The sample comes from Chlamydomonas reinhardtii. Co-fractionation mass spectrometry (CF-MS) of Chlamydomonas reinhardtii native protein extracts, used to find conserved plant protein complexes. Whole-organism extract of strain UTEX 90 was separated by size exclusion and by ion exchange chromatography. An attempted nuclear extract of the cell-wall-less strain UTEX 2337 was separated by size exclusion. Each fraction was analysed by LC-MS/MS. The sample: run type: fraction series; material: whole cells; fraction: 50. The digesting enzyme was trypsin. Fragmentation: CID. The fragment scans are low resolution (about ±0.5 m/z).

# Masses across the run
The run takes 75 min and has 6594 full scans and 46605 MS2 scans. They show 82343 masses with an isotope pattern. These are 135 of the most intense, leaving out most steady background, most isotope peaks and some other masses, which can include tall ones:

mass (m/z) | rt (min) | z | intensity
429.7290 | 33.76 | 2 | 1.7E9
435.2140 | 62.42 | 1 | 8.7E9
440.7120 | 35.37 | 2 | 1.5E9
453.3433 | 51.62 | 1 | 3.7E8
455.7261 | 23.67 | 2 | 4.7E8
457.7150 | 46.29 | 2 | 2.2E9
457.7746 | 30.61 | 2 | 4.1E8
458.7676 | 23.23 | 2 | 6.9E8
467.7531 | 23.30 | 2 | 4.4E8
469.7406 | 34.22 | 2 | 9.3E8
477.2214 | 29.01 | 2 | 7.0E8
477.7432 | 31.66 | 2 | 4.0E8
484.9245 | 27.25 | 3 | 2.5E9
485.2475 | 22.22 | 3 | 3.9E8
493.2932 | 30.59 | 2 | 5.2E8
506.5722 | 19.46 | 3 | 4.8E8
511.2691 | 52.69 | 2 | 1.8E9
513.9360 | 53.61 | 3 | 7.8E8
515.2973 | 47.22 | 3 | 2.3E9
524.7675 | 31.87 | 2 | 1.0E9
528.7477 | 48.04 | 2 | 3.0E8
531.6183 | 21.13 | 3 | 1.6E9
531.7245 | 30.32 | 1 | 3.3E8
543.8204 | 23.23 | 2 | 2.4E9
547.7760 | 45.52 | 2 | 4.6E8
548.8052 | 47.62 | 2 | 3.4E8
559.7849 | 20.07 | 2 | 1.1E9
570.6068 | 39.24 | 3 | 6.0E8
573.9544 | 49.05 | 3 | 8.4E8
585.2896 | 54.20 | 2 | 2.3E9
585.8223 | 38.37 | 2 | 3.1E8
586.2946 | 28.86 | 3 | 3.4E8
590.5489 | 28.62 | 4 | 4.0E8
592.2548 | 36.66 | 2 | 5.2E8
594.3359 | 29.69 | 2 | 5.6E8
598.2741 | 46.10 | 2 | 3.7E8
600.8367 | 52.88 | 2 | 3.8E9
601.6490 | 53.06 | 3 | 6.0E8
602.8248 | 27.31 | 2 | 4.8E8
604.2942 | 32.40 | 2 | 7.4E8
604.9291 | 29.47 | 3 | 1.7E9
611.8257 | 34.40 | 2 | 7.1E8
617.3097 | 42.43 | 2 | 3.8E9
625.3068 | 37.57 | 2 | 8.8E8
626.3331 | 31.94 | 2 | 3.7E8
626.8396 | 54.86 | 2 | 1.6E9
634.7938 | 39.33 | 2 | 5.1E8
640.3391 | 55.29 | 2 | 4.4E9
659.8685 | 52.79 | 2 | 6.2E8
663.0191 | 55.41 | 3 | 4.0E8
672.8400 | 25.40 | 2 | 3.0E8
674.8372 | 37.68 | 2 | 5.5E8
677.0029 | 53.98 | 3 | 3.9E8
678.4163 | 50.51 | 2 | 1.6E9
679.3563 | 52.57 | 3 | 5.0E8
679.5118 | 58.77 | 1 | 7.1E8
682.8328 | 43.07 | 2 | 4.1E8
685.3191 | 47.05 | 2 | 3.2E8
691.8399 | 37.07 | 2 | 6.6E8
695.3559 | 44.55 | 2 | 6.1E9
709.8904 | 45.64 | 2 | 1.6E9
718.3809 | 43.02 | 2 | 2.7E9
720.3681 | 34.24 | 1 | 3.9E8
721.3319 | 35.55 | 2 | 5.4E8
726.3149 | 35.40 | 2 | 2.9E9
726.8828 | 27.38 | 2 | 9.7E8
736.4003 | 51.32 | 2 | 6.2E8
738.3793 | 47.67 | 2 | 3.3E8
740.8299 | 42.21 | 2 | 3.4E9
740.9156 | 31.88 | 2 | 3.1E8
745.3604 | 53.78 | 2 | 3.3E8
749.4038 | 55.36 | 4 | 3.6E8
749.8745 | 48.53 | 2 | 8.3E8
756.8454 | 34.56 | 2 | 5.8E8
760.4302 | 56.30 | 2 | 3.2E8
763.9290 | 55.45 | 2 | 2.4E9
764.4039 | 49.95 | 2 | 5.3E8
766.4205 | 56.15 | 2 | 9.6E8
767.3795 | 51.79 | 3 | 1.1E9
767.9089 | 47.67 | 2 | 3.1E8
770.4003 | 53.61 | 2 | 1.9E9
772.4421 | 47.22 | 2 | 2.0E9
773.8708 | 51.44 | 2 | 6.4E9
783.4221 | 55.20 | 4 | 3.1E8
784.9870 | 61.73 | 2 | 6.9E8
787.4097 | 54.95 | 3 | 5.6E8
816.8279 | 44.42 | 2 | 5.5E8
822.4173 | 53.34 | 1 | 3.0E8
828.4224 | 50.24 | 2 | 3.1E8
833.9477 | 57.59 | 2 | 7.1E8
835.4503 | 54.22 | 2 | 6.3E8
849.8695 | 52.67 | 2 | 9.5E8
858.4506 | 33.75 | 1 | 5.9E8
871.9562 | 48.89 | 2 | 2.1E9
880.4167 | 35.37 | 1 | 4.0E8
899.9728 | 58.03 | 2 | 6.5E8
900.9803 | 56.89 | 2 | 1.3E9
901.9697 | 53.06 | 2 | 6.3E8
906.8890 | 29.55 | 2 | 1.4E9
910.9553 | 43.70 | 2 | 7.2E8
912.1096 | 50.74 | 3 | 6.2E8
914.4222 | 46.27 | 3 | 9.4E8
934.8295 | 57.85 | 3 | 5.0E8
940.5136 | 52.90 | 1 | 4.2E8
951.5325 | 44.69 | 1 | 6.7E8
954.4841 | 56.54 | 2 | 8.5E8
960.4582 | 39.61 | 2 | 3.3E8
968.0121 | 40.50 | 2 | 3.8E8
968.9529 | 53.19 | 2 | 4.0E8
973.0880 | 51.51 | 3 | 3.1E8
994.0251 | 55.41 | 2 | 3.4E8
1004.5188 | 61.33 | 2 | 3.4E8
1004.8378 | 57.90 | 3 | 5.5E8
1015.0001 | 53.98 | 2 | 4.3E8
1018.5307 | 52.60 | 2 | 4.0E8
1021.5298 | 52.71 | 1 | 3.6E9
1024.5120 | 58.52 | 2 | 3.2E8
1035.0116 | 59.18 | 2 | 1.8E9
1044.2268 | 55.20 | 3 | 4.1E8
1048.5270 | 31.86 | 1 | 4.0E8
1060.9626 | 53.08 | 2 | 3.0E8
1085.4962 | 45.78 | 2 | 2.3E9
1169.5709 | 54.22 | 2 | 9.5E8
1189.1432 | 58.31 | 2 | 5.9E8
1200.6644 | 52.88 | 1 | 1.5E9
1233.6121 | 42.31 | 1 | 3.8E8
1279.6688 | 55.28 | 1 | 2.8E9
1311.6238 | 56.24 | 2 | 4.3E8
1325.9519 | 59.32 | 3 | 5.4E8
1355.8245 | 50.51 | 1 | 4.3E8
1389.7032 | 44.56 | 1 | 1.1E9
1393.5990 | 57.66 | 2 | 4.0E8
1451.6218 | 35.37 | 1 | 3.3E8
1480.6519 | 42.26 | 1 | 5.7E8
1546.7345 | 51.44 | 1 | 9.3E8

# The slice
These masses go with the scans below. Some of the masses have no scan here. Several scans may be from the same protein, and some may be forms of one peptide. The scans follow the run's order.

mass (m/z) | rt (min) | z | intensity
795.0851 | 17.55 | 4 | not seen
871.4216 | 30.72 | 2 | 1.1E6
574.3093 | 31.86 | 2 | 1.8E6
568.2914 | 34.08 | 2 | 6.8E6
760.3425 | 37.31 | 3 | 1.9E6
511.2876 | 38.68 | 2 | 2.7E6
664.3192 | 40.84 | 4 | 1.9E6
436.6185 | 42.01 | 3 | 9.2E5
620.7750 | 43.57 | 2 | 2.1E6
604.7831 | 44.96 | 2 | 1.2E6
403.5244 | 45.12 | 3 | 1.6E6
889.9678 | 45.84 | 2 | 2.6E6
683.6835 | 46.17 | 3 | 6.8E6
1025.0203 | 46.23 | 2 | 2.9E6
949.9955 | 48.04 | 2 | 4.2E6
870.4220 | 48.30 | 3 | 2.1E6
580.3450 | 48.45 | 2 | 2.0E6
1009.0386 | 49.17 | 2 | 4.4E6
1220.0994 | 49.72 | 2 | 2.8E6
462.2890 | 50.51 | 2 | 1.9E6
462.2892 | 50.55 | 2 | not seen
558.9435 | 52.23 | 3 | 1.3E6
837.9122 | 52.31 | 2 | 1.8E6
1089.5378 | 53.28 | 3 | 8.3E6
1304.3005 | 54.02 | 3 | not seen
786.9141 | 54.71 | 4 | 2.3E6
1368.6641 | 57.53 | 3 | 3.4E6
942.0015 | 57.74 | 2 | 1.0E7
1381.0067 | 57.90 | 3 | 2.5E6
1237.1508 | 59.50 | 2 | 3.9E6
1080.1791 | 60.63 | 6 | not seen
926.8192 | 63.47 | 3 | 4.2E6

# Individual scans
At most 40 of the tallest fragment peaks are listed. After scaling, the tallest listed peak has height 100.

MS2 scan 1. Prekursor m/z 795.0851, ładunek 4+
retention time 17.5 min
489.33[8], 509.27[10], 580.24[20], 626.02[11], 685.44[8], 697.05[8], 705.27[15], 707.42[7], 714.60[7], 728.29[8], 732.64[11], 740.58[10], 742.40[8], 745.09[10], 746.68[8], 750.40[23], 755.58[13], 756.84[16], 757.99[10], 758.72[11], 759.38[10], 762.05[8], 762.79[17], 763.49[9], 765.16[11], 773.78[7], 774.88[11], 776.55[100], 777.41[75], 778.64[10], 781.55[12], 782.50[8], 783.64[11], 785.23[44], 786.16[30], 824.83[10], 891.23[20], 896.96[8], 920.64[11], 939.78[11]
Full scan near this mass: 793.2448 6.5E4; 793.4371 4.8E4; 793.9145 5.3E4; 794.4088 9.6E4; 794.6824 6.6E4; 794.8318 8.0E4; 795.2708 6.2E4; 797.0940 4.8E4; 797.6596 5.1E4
Leading candidate: HGQGQGQGHEQGPN(deam)GGGGGGGGSGGSGADASEAGWR via the M+1 peak (tentative, 50%)
Assigned peaks: 776.55 = y7, 750.40 = b8, 705.27 = y6, 939.78 = y23++ or b34+++, 759.38 = y7-NH3 or y18-H2O++, 489.33 = y4, 896.96 = b32+++, 707.42 = b14++

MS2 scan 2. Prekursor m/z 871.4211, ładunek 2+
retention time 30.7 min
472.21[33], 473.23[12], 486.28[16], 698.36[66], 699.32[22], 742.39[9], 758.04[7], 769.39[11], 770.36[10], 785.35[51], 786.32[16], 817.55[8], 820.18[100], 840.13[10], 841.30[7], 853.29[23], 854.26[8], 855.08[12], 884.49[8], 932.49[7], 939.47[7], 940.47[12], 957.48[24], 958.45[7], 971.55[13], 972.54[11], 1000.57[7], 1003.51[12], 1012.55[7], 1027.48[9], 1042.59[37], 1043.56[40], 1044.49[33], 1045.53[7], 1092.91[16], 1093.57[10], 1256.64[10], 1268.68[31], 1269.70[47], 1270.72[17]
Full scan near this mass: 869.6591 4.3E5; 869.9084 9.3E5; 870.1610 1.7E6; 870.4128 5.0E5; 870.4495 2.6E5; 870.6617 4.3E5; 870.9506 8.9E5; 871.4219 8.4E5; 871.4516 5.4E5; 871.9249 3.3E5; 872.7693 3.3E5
Leading candidate: NLSASEQQVSPDPDVR (good, 90%)
Assigned peaks: 698.36 = y6, 785.35 = y7, 1269.70 = y11, 957.48 = b9, 699.32 = y6 M+1, 1270.72 = y11 M+1, 486.28 = y4, 786.32 = y7 M+1, 473.23 = b5, 940.47 = b9-NH3, 1256.64 = b12, 1027.48 = b10-NH3, 884.49 = y8, 958.45 = b9 M+1, 758.04 = y14++, 939.47 = b9-H2O, 1012.55 = y9

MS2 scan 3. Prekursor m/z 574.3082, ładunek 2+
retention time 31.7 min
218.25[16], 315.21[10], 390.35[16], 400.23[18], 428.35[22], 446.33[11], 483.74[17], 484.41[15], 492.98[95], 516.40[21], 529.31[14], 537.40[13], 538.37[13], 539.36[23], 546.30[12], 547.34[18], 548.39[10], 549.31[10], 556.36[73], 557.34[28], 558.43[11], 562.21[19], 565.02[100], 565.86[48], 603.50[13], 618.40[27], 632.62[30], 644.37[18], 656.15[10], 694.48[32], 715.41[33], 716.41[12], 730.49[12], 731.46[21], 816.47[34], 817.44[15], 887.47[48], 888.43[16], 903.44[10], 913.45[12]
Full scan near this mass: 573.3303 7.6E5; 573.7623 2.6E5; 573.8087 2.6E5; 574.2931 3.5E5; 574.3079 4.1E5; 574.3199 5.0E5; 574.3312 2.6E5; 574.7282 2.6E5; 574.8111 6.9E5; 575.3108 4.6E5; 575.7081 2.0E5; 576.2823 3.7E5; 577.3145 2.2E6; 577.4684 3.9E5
Leading candidate: YPATAQEVLR (firm, 99%)
Assigned peaks: 565.02 = p-H2O++, 492.98 = y9++, 887.47 = y8, 816.47 = y7, 715.41 = y6, 516.40 = y4, 644.37 = y5, 888.43 = y8 M+1, 817.44 = y7 M+1, 716.41 = y6 M+1

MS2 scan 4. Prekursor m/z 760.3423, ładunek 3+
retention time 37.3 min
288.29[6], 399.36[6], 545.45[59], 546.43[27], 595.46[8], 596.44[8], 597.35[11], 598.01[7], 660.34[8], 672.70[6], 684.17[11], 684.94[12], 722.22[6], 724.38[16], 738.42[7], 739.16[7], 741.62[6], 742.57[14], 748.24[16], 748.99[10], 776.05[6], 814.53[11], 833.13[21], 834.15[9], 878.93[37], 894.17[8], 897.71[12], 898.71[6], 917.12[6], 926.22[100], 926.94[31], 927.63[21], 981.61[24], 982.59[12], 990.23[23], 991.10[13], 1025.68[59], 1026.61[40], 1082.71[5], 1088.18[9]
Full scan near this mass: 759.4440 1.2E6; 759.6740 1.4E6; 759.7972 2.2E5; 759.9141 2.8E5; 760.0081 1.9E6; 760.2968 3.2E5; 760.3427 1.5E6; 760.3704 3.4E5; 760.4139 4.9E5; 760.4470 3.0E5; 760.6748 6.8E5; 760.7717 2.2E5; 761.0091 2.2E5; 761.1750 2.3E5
Leading candidate: not identified

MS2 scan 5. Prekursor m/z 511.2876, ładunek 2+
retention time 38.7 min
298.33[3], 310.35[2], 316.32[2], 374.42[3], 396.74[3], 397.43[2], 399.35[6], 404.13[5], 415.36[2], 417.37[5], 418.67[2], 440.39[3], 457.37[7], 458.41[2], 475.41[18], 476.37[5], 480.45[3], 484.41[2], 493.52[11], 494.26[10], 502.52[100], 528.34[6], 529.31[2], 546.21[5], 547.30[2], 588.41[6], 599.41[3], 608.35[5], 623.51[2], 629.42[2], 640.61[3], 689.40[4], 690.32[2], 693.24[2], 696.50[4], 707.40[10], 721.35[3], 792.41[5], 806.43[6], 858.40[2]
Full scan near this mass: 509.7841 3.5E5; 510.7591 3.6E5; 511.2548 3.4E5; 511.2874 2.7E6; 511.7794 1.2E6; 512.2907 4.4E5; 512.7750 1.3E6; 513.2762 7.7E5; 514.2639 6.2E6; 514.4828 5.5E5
Leading candidate: QGFTLTGGIK (firm, 99%)
Assigned peaks: 502.52 = p-H2O++, 475.41 = y5, 457.37 = y5-H2O, 588.41 = y6, 476.37 = y5 M+1, 417.37 = b4-NH3, 689.40 = y7, 374.42 = y4, 316.32 = b3-NH3, 690.32 = y7 M+1

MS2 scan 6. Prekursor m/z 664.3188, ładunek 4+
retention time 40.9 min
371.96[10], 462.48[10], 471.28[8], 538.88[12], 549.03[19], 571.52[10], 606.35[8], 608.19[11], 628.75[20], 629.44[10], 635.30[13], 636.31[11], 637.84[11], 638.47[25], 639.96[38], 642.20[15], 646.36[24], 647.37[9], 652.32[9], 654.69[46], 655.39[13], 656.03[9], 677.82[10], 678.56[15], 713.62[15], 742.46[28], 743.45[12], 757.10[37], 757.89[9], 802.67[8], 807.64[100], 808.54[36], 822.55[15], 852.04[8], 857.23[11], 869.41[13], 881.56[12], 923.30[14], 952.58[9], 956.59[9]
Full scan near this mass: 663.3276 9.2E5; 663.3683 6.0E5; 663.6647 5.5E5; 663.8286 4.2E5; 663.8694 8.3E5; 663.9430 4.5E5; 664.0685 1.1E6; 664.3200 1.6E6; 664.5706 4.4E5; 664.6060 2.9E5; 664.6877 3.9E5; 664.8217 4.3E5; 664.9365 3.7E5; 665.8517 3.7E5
Leading candidate: unknown

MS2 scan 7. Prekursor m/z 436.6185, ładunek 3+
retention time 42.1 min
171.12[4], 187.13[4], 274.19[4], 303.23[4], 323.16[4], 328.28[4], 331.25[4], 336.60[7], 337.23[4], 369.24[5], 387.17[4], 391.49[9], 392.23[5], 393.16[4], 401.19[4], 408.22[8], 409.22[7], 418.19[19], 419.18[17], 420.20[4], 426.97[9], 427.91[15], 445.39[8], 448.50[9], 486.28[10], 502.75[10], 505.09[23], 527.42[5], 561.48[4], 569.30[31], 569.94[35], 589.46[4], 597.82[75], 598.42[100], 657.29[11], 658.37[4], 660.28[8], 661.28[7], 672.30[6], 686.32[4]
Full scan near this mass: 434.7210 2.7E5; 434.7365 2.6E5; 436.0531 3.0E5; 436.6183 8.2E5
Leading candidate: LGELLVRPALVK (good, 85%)
Assigned peaks: 597.82 = y11++, 569.30 = y10++, 505.09 = y9++, 448.50 = y8++, 391.49 = b7++, 527.42 = y5, 171.12 = b2

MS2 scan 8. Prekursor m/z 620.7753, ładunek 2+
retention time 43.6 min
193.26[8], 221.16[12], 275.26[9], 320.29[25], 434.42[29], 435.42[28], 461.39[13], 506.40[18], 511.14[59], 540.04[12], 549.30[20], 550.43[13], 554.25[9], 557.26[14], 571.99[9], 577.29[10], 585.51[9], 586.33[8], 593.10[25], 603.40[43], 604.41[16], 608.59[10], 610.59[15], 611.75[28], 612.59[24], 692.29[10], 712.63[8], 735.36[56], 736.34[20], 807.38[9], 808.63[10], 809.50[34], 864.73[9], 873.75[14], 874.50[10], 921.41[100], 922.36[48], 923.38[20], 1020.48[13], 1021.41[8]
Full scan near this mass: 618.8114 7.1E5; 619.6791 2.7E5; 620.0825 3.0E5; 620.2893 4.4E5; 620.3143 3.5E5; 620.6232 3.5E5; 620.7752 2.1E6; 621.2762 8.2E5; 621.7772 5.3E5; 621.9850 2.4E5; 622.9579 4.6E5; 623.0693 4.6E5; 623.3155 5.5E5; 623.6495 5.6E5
Leading candidate: GYVWDADGAMR (firm, 99%)
Assigned peaks: 921.41 = y8, 511.14 = y9++, 735.36 = y7, 922.36 = y8 M+1, 603.40 = b5-H2O or y6-NH3, 434.42 = y4, 611.75 = p-H2O++, 320.29 = b3, 736.34 = y7 M+1, 549.30 = y5, 506.40 = b4, 461.39 = y8++, 1020.48 = y9, 221.16 = b2, 692.29 = b6, 275.26 = y5++, 807.38 = b7, 193.26 = a2, 1021.41 = y9 M+1

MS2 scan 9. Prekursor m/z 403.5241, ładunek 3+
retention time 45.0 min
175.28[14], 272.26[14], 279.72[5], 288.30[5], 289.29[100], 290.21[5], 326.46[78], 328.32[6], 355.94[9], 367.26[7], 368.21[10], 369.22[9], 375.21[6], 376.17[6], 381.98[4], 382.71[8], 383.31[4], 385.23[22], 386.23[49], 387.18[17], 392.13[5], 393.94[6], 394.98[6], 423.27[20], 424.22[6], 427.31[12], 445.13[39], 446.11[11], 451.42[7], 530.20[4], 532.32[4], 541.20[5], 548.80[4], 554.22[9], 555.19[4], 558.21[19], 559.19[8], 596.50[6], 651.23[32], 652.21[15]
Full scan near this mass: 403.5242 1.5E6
Leading candidate: C(cam)FHLPMFEK (firm, 99%)
Assigned peaks: 326.46 = y5++, 445.13 = b3, 651.23 = y5, 423.27 = y3, 558.21 = b4, 652.21 = y5 M+1, 446.11 = b3 M+1, 554.22 = y4, 559.19 = b4 M+1, 382.71 = y6++, 451.42 = y7++, 328.32 = b5++, 424.22 = y3 M+1, 279.72 = b4++, 555.19 = y4 M+1

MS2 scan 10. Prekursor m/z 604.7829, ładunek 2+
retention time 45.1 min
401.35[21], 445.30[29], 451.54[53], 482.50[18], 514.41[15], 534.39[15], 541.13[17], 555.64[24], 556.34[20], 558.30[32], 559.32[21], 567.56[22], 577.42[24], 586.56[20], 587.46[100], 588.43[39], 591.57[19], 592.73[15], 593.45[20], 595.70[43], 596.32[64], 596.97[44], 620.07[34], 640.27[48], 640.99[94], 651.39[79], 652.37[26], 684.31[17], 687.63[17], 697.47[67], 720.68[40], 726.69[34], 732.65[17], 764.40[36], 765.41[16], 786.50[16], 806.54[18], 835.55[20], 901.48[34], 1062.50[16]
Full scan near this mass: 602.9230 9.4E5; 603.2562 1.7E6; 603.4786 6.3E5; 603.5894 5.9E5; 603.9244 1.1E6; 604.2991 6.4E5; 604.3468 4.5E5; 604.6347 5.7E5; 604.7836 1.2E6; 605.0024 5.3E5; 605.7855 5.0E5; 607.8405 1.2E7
The same neutral mass as scan 9, at another charge and at about the same time. Shared peaks include scan 9's b3, b4, y5 and y7++.
Leading candidate: C(cam)FHLPMFEK (firm, 99%)
Assigned peaks: 651.39 = y5, 451.54 = y7++, 595.70 = p-H2O++, 764.40 = y6, 901.48 = y7, 558.30 = b4, 445.30 = b3, 652.37 = y5 M+1, 765.41 = y6 M+1, 786.50 = b6, 1062.50 = b8

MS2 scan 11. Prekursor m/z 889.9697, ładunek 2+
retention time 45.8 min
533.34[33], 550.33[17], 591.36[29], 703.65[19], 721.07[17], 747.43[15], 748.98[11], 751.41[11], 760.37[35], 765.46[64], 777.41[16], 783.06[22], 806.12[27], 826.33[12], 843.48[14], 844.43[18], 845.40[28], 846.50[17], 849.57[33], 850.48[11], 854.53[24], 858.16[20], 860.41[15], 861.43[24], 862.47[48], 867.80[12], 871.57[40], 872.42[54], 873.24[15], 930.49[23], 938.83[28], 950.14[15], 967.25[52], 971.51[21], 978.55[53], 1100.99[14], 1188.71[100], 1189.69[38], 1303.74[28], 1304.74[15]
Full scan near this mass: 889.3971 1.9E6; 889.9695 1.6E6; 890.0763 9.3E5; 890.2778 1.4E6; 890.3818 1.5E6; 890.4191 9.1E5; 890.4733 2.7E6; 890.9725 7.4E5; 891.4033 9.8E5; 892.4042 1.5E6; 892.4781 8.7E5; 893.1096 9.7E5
Leading candidate: APGLHDPIEPEYSILK (firm, 99%)
Assigned peaks: 1188.71 = y10, 978.55 = y8, 1189.69 = y10 M+1, 760.37 = b14++, 849.57 = y7, 591.36 = b6, 1303.74 = y11, 806.12 = y14++, 854.53 = y15++, 930.49 = b9, 721.07 = y12++, 777.41 = y13++, 1304.74 = y11 M+1, 850.48 = y7 M+1

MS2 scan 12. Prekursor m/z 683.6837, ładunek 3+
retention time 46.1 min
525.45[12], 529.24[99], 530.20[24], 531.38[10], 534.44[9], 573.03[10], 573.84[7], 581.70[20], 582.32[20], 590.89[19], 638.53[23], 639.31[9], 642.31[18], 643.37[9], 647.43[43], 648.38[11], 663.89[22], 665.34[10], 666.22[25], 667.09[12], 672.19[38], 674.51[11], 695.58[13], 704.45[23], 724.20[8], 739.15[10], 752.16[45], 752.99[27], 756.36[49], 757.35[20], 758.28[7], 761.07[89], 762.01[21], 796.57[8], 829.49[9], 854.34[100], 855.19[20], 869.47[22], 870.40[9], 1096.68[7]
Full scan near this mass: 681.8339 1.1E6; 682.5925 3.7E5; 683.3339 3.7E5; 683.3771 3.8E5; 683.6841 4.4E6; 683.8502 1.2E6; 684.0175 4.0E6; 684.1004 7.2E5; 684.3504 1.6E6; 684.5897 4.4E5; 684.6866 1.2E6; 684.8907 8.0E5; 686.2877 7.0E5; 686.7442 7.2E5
Leading candidate: QGEDVHATAASLLNLPAGER (good, 90%)
Assigned peaks: 529.24 = y5 or b5, 761.07 = y15++ or b15++, 756.36 = y7, 647.43 = b13++, 666.22 = b6, 704.45 = b14++, 638.53 = b13-H2O++, 869.47 = y8, 581.70 = b12-H2O++, 757.35 = y7 M+1, 590.89 = b12++, 642.31 = y6, 667.09 = b6 M+1, 870.40 = y8 M+1, 534.44 = b11++, 643.37 = y6 M+1

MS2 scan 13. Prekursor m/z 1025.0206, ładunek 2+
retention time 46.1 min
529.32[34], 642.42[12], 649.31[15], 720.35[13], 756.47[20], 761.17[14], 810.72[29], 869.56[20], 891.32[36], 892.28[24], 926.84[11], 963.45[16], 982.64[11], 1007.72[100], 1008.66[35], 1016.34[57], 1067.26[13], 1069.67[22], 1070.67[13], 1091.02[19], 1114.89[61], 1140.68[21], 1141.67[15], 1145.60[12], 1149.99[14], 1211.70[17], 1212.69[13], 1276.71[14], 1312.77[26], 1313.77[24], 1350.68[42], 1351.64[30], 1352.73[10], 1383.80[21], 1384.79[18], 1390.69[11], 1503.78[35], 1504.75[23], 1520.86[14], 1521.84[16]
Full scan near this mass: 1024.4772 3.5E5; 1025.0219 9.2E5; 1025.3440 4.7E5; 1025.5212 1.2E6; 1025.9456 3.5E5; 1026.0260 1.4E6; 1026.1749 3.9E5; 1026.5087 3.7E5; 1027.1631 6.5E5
Same neutral mass as scan 12, in a different charge state and at about the same time. The peaks in common include scan 12's y6, y7 and y8.
Leading candidate: QGEDVHATAASLLNLPAGER (firm, 99%)
Assigned peaks: 1016.34 = p-H2O++, 891.32 = b9-H2O, 529.32 = y5, 810.72 = y16++, 1312.77 = y13, 1313.77 = y13 M+1, 892.28 = b9-H2O M+1, 1069.67 = y10, 1383.80 = y14, 1140.68 = y11, 869.56 = y8, 756.47 = y7, 1384.79 = y14 M+1, 1211.70 = y12, 963.45 = b10-NH3, 1141.67 = y11 M+1, 649.31 = b6-NH3, 1520.86 = y15 or b15, 1276.71 = b13-NH3, 761.17 = y15++ or b15++, 1212.69 = y12 M+1, 720.35 = b7-NH3, 1070.67 = y10 M+1, 642.42 = y6, 982.64 = y9, 1390.69 = b14-NH3

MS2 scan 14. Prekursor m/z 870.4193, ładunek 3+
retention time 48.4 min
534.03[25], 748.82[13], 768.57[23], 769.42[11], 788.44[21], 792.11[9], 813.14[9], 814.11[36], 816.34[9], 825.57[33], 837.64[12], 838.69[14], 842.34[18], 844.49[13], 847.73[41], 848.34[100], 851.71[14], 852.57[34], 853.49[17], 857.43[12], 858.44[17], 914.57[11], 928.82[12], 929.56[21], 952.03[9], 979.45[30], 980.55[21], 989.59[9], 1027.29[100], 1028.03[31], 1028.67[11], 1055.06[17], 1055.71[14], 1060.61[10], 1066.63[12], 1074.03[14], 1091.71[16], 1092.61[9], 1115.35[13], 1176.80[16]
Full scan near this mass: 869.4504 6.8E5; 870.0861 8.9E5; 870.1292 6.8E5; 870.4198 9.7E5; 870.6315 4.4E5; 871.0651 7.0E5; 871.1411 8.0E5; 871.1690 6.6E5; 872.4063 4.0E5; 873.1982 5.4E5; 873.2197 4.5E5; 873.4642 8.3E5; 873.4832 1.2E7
Leading candidate: QQGLEPVGGEGEVFDPNLHEAVMR via the M+1 peak (tentative, 55%)
Assigned peaks: 1027.29 = y19++, 848.34 = b9-H2O, 534.03 = y9++, 1176.80 = y22++, 1091.71 = y20++, 1066.63 = y9, 928.82 = y17++

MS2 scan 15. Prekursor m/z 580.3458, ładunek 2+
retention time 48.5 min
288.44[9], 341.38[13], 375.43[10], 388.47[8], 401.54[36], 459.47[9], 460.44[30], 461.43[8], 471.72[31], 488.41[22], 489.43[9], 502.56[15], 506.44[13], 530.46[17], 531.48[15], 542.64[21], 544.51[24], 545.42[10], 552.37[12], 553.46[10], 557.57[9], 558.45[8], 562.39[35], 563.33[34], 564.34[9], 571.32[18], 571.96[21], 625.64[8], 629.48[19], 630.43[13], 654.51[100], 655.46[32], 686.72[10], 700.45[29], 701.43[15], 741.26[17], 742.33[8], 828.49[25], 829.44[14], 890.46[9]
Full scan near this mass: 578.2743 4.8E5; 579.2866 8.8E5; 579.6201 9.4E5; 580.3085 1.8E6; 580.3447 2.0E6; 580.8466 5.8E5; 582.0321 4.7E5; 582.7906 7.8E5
Leading candidate: FAIQAVAAGLAK (firm, 99%)
Assigned peaks: 471.72 = y10++, 460.44 = b4, 700.45 = y8, 828.49 = y9, 629.48 = y7, 571.32 = p-H2O++, 530.46 = y6, 459.47 = y5, 388.47 = y4, 461.43 = b4 M+1

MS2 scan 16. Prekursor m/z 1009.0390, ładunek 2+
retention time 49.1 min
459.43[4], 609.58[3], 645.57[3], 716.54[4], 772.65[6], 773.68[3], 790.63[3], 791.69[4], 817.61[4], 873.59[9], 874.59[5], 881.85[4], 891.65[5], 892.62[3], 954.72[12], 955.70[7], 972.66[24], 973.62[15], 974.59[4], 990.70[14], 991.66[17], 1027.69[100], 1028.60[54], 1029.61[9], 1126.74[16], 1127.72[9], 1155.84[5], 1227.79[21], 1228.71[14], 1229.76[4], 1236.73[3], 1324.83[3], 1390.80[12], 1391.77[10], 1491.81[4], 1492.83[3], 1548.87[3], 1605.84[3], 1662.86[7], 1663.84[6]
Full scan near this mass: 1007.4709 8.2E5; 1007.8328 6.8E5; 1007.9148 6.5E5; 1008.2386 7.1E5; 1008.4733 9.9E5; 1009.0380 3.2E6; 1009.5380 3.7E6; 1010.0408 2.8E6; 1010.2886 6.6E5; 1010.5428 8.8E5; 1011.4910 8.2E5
Leading candidate: AALVGGGTYTVPLTAADAAAAR (firm, 99%)
Assigned peaks: 1027.69 = y11, 1028.60 = y11 M+1, 972.66 = b11-H2O, 1227.79 = y13, 1126.74 = y12, 973.62 = b11-H2O M+1, 990.70 = b11, 1228.71 = y13 M+1, 1390.80 = y14, 1391.77 = y14 M+1, 1127.72 = y12 M+1, 873.59 = b10-H2O, 1662.86 = y18, 772.65 = b9-H2O, 1663.84 = y18 M+1, 891.65 = b10, 716.54 = y8, 817.61 = y9, 881.85 = y19++, 459.43 = y5, 1491.81 = y15, 773.68 = b9-H2O M+1, 790.63 = b9, 1605.84 = y17, 609.58 = b8-H2O, 1492.83 = y15 M+1, 645.57 = y7, 892.62 = b10 M+1, 1548.87 = y16

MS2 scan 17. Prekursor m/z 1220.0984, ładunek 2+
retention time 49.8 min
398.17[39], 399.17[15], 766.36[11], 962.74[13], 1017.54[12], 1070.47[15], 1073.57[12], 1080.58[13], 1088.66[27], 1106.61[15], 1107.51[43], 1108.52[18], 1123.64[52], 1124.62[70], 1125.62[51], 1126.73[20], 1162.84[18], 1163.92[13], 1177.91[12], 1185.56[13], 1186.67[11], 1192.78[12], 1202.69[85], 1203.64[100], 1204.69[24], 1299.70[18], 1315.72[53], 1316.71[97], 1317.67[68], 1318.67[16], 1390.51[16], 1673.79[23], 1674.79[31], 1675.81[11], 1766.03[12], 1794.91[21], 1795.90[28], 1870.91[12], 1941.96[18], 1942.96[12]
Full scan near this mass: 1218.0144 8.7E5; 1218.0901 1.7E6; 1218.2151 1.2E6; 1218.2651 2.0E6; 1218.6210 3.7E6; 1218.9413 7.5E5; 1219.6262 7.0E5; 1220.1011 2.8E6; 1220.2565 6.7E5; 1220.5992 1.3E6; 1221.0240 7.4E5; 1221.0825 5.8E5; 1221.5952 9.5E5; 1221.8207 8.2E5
Leading candidate: C(cam)KEVQPN(deam)AQFLPMEPVATPPGQ (tentative, 50%) or C(cam)KEVQPNAQ(deam)FLPMEPVATPPGQ (speculative, 20%) or C(cam)KEVQPNAQFLPMEPVATPPGQ via the M+1 peak (speculative, 10%)
Assigned peaks, assuming the first: 1203.64 = b10, 1316.71 = b11, 1317.67 = b11 M+1, 1123.64 = y11, 398.17 = y4, 1795.90 = y17 M+1, 1204.69 = b10 M+1, 1673.79 = b14, 1794.91 = y17, 1299.70 = b11-NH3, 1106.61 = y11-NH3, 1185.56 = b10-H2O, 766.36 = y8, 1186.67 = b10-H2O M+1

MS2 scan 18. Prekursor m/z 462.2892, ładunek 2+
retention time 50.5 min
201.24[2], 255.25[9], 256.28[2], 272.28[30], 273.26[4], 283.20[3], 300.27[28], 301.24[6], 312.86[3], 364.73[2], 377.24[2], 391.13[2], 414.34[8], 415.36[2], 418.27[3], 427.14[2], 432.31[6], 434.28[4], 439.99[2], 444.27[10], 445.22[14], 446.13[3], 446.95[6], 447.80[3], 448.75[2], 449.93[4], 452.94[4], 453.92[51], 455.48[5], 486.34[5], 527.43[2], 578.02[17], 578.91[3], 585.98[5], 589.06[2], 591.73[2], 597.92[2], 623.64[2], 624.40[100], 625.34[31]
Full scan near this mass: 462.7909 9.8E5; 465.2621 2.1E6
Leading candidate: WLPLLGPK (good, 95%)
Assigned peaks: 624.40 = y6, 625.34 = y6 M+1, 272.28 = a2, 300.27 = b2, 414.34 = y4, 415.36 = y4 M+1

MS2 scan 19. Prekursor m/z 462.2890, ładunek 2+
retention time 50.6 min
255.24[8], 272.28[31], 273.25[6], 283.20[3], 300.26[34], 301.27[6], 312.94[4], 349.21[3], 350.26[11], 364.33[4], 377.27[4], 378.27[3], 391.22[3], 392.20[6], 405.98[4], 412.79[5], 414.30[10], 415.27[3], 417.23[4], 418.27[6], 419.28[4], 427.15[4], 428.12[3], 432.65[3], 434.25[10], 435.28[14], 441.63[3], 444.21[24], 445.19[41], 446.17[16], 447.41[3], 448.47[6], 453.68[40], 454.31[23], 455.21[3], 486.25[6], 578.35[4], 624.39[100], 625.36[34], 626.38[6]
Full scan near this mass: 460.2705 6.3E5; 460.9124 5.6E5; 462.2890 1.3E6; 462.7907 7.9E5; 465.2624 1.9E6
Same precursor as scan 18 and at about the same time. Shared peaks include that scan's b2, y4 and y6.
Leading candidate: WLPLLGPK (good, 85%)
Assigned peaks: 624.39 = y6, 453.68 = p-H2O++, 300.26 = b2, 625.36 = y6 M+1, 272.28 = a2, 414.30 = y4, 415.27 = y4 M+1

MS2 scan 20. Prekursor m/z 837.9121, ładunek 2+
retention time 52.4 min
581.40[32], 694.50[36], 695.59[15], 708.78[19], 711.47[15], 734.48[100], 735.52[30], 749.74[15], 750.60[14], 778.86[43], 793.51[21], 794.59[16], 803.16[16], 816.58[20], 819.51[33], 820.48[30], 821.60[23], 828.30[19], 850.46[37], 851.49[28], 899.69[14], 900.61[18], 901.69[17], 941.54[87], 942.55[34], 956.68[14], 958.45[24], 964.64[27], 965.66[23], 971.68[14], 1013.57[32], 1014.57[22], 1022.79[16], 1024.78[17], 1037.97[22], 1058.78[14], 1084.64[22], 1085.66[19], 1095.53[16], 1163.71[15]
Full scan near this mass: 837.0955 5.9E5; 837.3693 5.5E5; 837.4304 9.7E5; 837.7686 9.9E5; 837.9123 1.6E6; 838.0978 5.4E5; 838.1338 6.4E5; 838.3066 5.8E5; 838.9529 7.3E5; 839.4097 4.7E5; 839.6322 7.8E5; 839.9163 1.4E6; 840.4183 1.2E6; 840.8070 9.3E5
Leading candidate: THLDLMMVPPMSFR (good, 90%)
Assigned peaks: 734.48 = y6, 941.54 = b8, 942.55 = b8 M+1, 735.52 = y6 M+1, 964.64 = y8, 1095.53 = y9, 711.47 = b6

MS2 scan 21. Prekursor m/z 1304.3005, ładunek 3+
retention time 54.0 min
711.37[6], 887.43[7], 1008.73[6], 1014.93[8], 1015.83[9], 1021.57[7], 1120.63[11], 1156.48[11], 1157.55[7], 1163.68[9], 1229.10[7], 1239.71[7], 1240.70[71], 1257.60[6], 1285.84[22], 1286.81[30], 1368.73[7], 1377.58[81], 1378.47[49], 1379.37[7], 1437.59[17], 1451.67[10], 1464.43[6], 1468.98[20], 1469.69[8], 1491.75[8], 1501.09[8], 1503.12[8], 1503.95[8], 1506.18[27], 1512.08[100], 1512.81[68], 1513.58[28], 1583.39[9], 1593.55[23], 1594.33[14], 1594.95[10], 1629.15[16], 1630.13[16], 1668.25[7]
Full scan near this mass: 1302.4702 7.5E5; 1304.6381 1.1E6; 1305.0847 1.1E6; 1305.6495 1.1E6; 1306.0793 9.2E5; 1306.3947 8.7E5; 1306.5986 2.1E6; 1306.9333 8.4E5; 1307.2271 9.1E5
Leading candidate: FGADMMAYPGDPSLYHAQFTVRPVPEASALNPMSLK via the M+2 peak (tentative, 40%) or FGADMMAYPGDPSLYHAQ(deam)FTVRPVPEASALNPMSLK via the M+1 peak (speculative, 10%)
Assigned peaks, assuming the first: 1512.08 = y28++, 1377.58 = y25++, 1240.70 = y12-NH3, 1593.55 = y29++, 1629.15 = y30++, 1156.48 = b11, 1503.12 = y28-H2O++ or y28-NH3++, 1157.55 = b11 M+1, 1668.25 = b31++, 887.43 = b8, 1239.71 = y12-H2O, 1257.60 = y12

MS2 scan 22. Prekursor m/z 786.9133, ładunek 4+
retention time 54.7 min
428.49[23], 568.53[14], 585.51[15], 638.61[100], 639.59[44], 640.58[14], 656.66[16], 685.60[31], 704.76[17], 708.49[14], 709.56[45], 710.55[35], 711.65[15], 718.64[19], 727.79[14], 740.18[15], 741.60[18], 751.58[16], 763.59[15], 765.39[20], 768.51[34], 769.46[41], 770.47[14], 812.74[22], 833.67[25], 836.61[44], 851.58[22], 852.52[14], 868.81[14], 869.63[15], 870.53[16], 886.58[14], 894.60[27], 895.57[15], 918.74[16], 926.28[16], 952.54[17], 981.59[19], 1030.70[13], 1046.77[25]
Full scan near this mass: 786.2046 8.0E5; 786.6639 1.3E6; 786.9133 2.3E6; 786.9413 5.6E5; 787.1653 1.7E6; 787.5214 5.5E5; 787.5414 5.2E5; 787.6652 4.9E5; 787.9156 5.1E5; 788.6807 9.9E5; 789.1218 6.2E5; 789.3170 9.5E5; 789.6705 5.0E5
Leading candidate: no peptide assigned

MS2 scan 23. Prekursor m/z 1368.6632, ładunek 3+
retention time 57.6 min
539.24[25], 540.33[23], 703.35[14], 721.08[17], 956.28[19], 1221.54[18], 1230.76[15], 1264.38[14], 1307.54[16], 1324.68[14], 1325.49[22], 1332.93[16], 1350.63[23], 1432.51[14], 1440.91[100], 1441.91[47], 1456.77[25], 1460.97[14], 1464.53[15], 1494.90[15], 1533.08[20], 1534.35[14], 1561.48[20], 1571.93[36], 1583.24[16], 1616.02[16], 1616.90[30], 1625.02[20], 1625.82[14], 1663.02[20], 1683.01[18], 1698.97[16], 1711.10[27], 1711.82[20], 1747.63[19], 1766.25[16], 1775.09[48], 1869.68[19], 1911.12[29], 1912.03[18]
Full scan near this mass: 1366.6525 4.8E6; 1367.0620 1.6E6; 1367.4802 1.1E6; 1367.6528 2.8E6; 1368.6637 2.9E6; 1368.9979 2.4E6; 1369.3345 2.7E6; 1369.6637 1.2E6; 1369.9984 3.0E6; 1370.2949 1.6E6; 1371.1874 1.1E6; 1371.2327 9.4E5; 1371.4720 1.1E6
Leading candidate: ALEEIGAGDQGHMFGYATDETPELMPLTHVLATQLGYK (good, 90%)
Assigned peaks: 1440.91 = y13, 1775.09 = y33++, 1441.91 = y13 M+1, 1571.93 = y14, 1911.12 = y17, 1711.10 = y31++, 1456.77 = b14, 1625.02 = y29++, 1663.02 = b31++, 1869.68 = b35++, 956.28 = y17++, 1912.03 = y17 M+1, 1221.54 = y34+++, 721.08 = y13++, 1332.93 = b25++, 1307.54 = y36+++, 1616.02 = y29-H2O++, 1230.76 = y11, 1264.38 = y35+++, 1324.68 = y24++

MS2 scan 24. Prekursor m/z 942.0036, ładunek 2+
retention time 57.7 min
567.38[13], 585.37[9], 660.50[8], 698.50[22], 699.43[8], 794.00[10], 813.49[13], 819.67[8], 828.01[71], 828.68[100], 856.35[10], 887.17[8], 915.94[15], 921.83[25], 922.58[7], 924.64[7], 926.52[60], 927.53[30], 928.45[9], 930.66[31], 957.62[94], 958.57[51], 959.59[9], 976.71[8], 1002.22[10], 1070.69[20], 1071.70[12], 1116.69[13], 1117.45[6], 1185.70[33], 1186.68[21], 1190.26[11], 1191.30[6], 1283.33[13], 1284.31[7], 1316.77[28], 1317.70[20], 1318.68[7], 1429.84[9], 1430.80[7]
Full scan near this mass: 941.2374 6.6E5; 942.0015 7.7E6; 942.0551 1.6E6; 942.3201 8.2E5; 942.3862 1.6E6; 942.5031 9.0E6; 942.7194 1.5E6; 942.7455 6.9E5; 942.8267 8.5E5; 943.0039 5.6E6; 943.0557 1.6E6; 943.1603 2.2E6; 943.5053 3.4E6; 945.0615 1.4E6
Leading candidate: LDPQLMDLPSLTALAER (good, 90%)
Assigned peaks: 957.62 = y9, 828.01 = y15++, 926.52 = b8, 958.57 = y9 M+1, 1185.70 = y11, 927.53 = b8 M+1, 1316.77 = y12, 698.50 = b6, 1186.68 = y11 M+1, 1070.69 = y10, 1317.70 = y12 M+1, 567.38 = b5, 813.49 = b7, 1071.70 = y10 M+1, 1429.84 = y13, 699.43 = b6 M+1, 660.50 = y6, 1430.80 = y13 M+1

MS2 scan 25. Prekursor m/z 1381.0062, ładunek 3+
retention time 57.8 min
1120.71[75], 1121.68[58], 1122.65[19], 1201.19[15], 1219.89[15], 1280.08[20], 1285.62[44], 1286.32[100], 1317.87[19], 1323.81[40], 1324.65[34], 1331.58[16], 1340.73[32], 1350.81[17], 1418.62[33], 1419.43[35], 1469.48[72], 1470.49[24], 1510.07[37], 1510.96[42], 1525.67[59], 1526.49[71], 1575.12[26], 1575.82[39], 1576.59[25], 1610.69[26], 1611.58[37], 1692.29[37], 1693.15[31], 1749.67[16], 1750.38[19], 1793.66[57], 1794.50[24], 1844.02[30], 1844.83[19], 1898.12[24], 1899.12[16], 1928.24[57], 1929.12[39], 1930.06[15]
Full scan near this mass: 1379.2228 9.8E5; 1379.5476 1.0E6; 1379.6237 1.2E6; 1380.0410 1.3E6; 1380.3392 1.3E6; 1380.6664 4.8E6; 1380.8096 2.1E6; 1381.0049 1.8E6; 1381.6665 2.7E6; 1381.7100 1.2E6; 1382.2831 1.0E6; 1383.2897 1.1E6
Leading candidate: AVNPATSDYAVITGVEIHN(deam)WAAHLEEGGDPSMEFIAPTK via the M+2 peak (good, 90%)
Assigned peaks: 1120.71 = y10, 1469.48 = y27++, 1525.67 = y28++, 1121.68 = y10 M+1, 1928.24 = y36++, 1793.66 = y33++, 1285.62 = y36+++ or b13-H2O, 1323.81 = y37+++, 1510.07 = b29++, 1692.29 = y31++, 1418.62 = y26++, 1340.73 = y24++, 1844.02 = y34++, 1575.12 = y29++, 1610.69 = y30++, 1898.12 = b36++, 1749.67 = y32++, 1219.89 = y22++, 1201.19 = b23-H2O++

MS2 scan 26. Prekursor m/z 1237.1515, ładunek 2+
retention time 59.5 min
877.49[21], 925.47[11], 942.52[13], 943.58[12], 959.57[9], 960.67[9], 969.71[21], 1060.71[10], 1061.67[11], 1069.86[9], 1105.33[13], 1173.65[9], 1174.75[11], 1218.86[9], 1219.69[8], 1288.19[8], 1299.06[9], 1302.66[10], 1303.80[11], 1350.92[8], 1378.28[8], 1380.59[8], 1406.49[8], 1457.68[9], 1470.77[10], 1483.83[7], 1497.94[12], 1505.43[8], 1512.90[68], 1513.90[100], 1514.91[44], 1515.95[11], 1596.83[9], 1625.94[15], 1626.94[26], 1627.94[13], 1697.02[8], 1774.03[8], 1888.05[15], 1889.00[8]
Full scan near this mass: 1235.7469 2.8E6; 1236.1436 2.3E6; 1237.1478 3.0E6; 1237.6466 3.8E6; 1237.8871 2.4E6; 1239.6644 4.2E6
Leading candidate: NQNEVNFLPLELSADEVTLAVR via the M+2 peak (fair, 80%) or NQNEVN(deam)FLPLELSADEVTLAVR via the M+1 peak (speculative, 5%)
Assigned peaks, assuming the first: 1512.90 = y14, 1625.94 = y15, 942.52 = b8-NH3, 1302.66 = y12, 1060.71 = y10, 1470.77 = a13, 1173.65 = y11, 959.57 = b8

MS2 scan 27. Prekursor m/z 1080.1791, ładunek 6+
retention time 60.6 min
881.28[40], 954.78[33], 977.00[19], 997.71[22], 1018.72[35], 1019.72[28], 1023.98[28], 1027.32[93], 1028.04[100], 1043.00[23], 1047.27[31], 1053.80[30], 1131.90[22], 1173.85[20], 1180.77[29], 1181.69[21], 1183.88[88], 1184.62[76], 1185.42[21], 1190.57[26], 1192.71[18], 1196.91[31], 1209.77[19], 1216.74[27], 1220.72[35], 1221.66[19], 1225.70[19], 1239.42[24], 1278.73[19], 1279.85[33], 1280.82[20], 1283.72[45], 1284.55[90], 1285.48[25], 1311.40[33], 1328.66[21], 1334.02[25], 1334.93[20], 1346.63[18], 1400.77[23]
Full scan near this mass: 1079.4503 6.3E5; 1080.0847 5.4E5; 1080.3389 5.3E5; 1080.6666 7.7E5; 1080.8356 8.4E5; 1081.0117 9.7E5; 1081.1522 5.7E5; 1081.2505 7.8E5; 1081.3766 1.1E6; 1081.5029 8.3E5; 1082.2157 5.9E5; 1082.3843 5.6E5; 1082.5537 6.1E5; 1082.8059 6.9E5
Leading candidate: no peptide assigned

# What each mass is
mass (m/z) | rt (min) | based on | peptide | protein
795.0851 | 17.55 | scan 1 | HGQGQGQGHEQGPN(deam)GGGGGGGGSGGSGADASEAGWR via the M+1 peak (uncertain) | tRNA-intron lyase (A0A2K3CYL8), if the peptide is right
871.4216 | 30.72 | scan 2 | NLSASEQQVSPDPDVR | protein-serine/threonine phosphatase (A0A2K3CTY6)
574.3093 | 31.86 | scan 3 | YPATAQEVLR | tRNA-intron lyase (A0A2K3CYL8)
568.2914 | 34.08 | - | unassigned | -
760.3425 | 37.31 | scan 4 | unassigned | -
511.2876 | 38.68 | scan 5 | QGFTLTGGIK | tRNA-intron lyase (A0A2K3CYL8)
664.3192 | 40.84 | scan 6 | unassigned | -
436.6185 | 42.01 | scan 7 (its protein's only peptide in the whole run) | LGELLVRPALVK | GrpE protein homolog (A0A2K3CYR7) (rests on one peptide)
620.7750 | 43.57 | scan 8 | GYVWDADGAMR | tRNA-intron lyase (A0A2K3CYL8)
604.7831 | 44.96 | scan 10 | C(cam)FHLPMFEK | Uncharacterized protein (A0A2K3CPA4)
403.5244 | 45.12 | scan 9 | C(cam)FHLPMFEK | Uncharacterized protein (A0A2K3CPA4)
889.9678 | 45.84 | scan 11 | APGLHDPIEPEYSILK | LciC
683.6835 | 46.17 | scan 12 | QGEDVHATAASLLNLPAGER | Uncharacterized protein (A0A2K3CPA4)
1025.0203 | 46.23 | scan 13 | QGEDVHATAASLLNLPAGER | Uncharacterized protein (A0A2K3CPA4)
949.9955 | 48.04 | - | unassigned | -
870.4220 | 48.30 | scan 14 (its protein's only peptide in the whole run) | QQGLEPVGGEGEVFDPNLHEAVMR via the M+1 peak (uncertain) | GrpE protein homolog (A0A2K3CYR7), if the peptide is right (rests on one peptide)
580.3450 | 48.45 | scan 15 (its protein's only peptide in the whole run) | FAIQAVAAGLAK | Uncharacterized protein (A8IAD4) (rests on one peptide)
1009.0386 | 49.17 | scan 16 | AALVGGGTYTVPLTAADAAAAR | tRNA-intron lyase (A0A2K3CYL8)
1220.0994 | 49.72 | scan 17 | C(cam)KEVQPN(deam)AQFLPMEPVATPPGQ (only a guess) | Uncharacterized protein (A0A2K3CPA4), if the peptide is right
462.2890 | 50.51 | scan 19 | WLPLLGPK | tRNA-intron lyase (A0A2K3CYL8)
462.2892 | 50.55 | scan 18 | WLPLLGPK | tRNA-intron lyase (A0A2K3CYL8)
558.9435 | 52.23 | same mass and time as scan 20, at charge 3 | THLDLMMVPPMSFR | LciC
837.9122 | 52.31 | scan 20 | THLDLMMVPPMSFR | LciC
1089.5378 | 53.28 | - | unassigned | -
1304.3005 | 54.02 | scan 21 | FGADMMAYPGDPSLYHAQFTVRPVPEASALNPMSLK via the M+2 peak (only a guess) | tRNA-intron lyase (A0A2K3CYL8), if the peptide is right
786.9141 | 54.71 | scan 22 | unassigned | -
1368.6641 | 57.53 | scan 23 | ALEEIGAGDQGHMFGYATDETPELMPLTHVLATQLGYK | METM
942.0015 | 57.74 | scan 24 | LDPQLMDLPSLTALAER | LciC
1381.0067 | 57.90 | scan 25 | AVNPATSDYAVITGVEIHN(deam)WAAHLEEGGDPSMEFIAPTK via the M+2 peak | LciC
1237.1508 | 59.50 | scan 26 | NQNEVNFLPLELSADEVTLAVR via the M+2 peak (uncertain) | tRNA-intron lyase (A0A2K3CYL8)
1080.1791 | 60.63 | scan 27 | unassigned | -
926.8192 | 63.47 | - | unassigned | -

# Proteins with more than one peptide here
- Scans 3, 5, 8, 16, 18, 19 and 26: 6 peptides of tRNA-intron lyase (CHLRE_14g630500v5, A0A2K3CYL8). These scans cover residues 16-26, 46-67, 151-158, 296-317, 408-417 and 427-436 of its 551 residues. Scans 1 and 21 may belong here too.
- Scans 9, 10, 12 and 13: 2 peptides of Uncharacterized protein (CHLRE_17g706600v5, A0A2K3CPA4). These scans cover residues 38-57 and 60-68 of its 166 residues. Scan 17 may belong here too.
- Scans 11, 20, 24 and 25: 4 peptides of Low-CO2 inducible protein LCIC (LciC, Q75NZ1). These scans cover residues 224-239, 251-267, 280-318 and 328-341 of its 443 residues.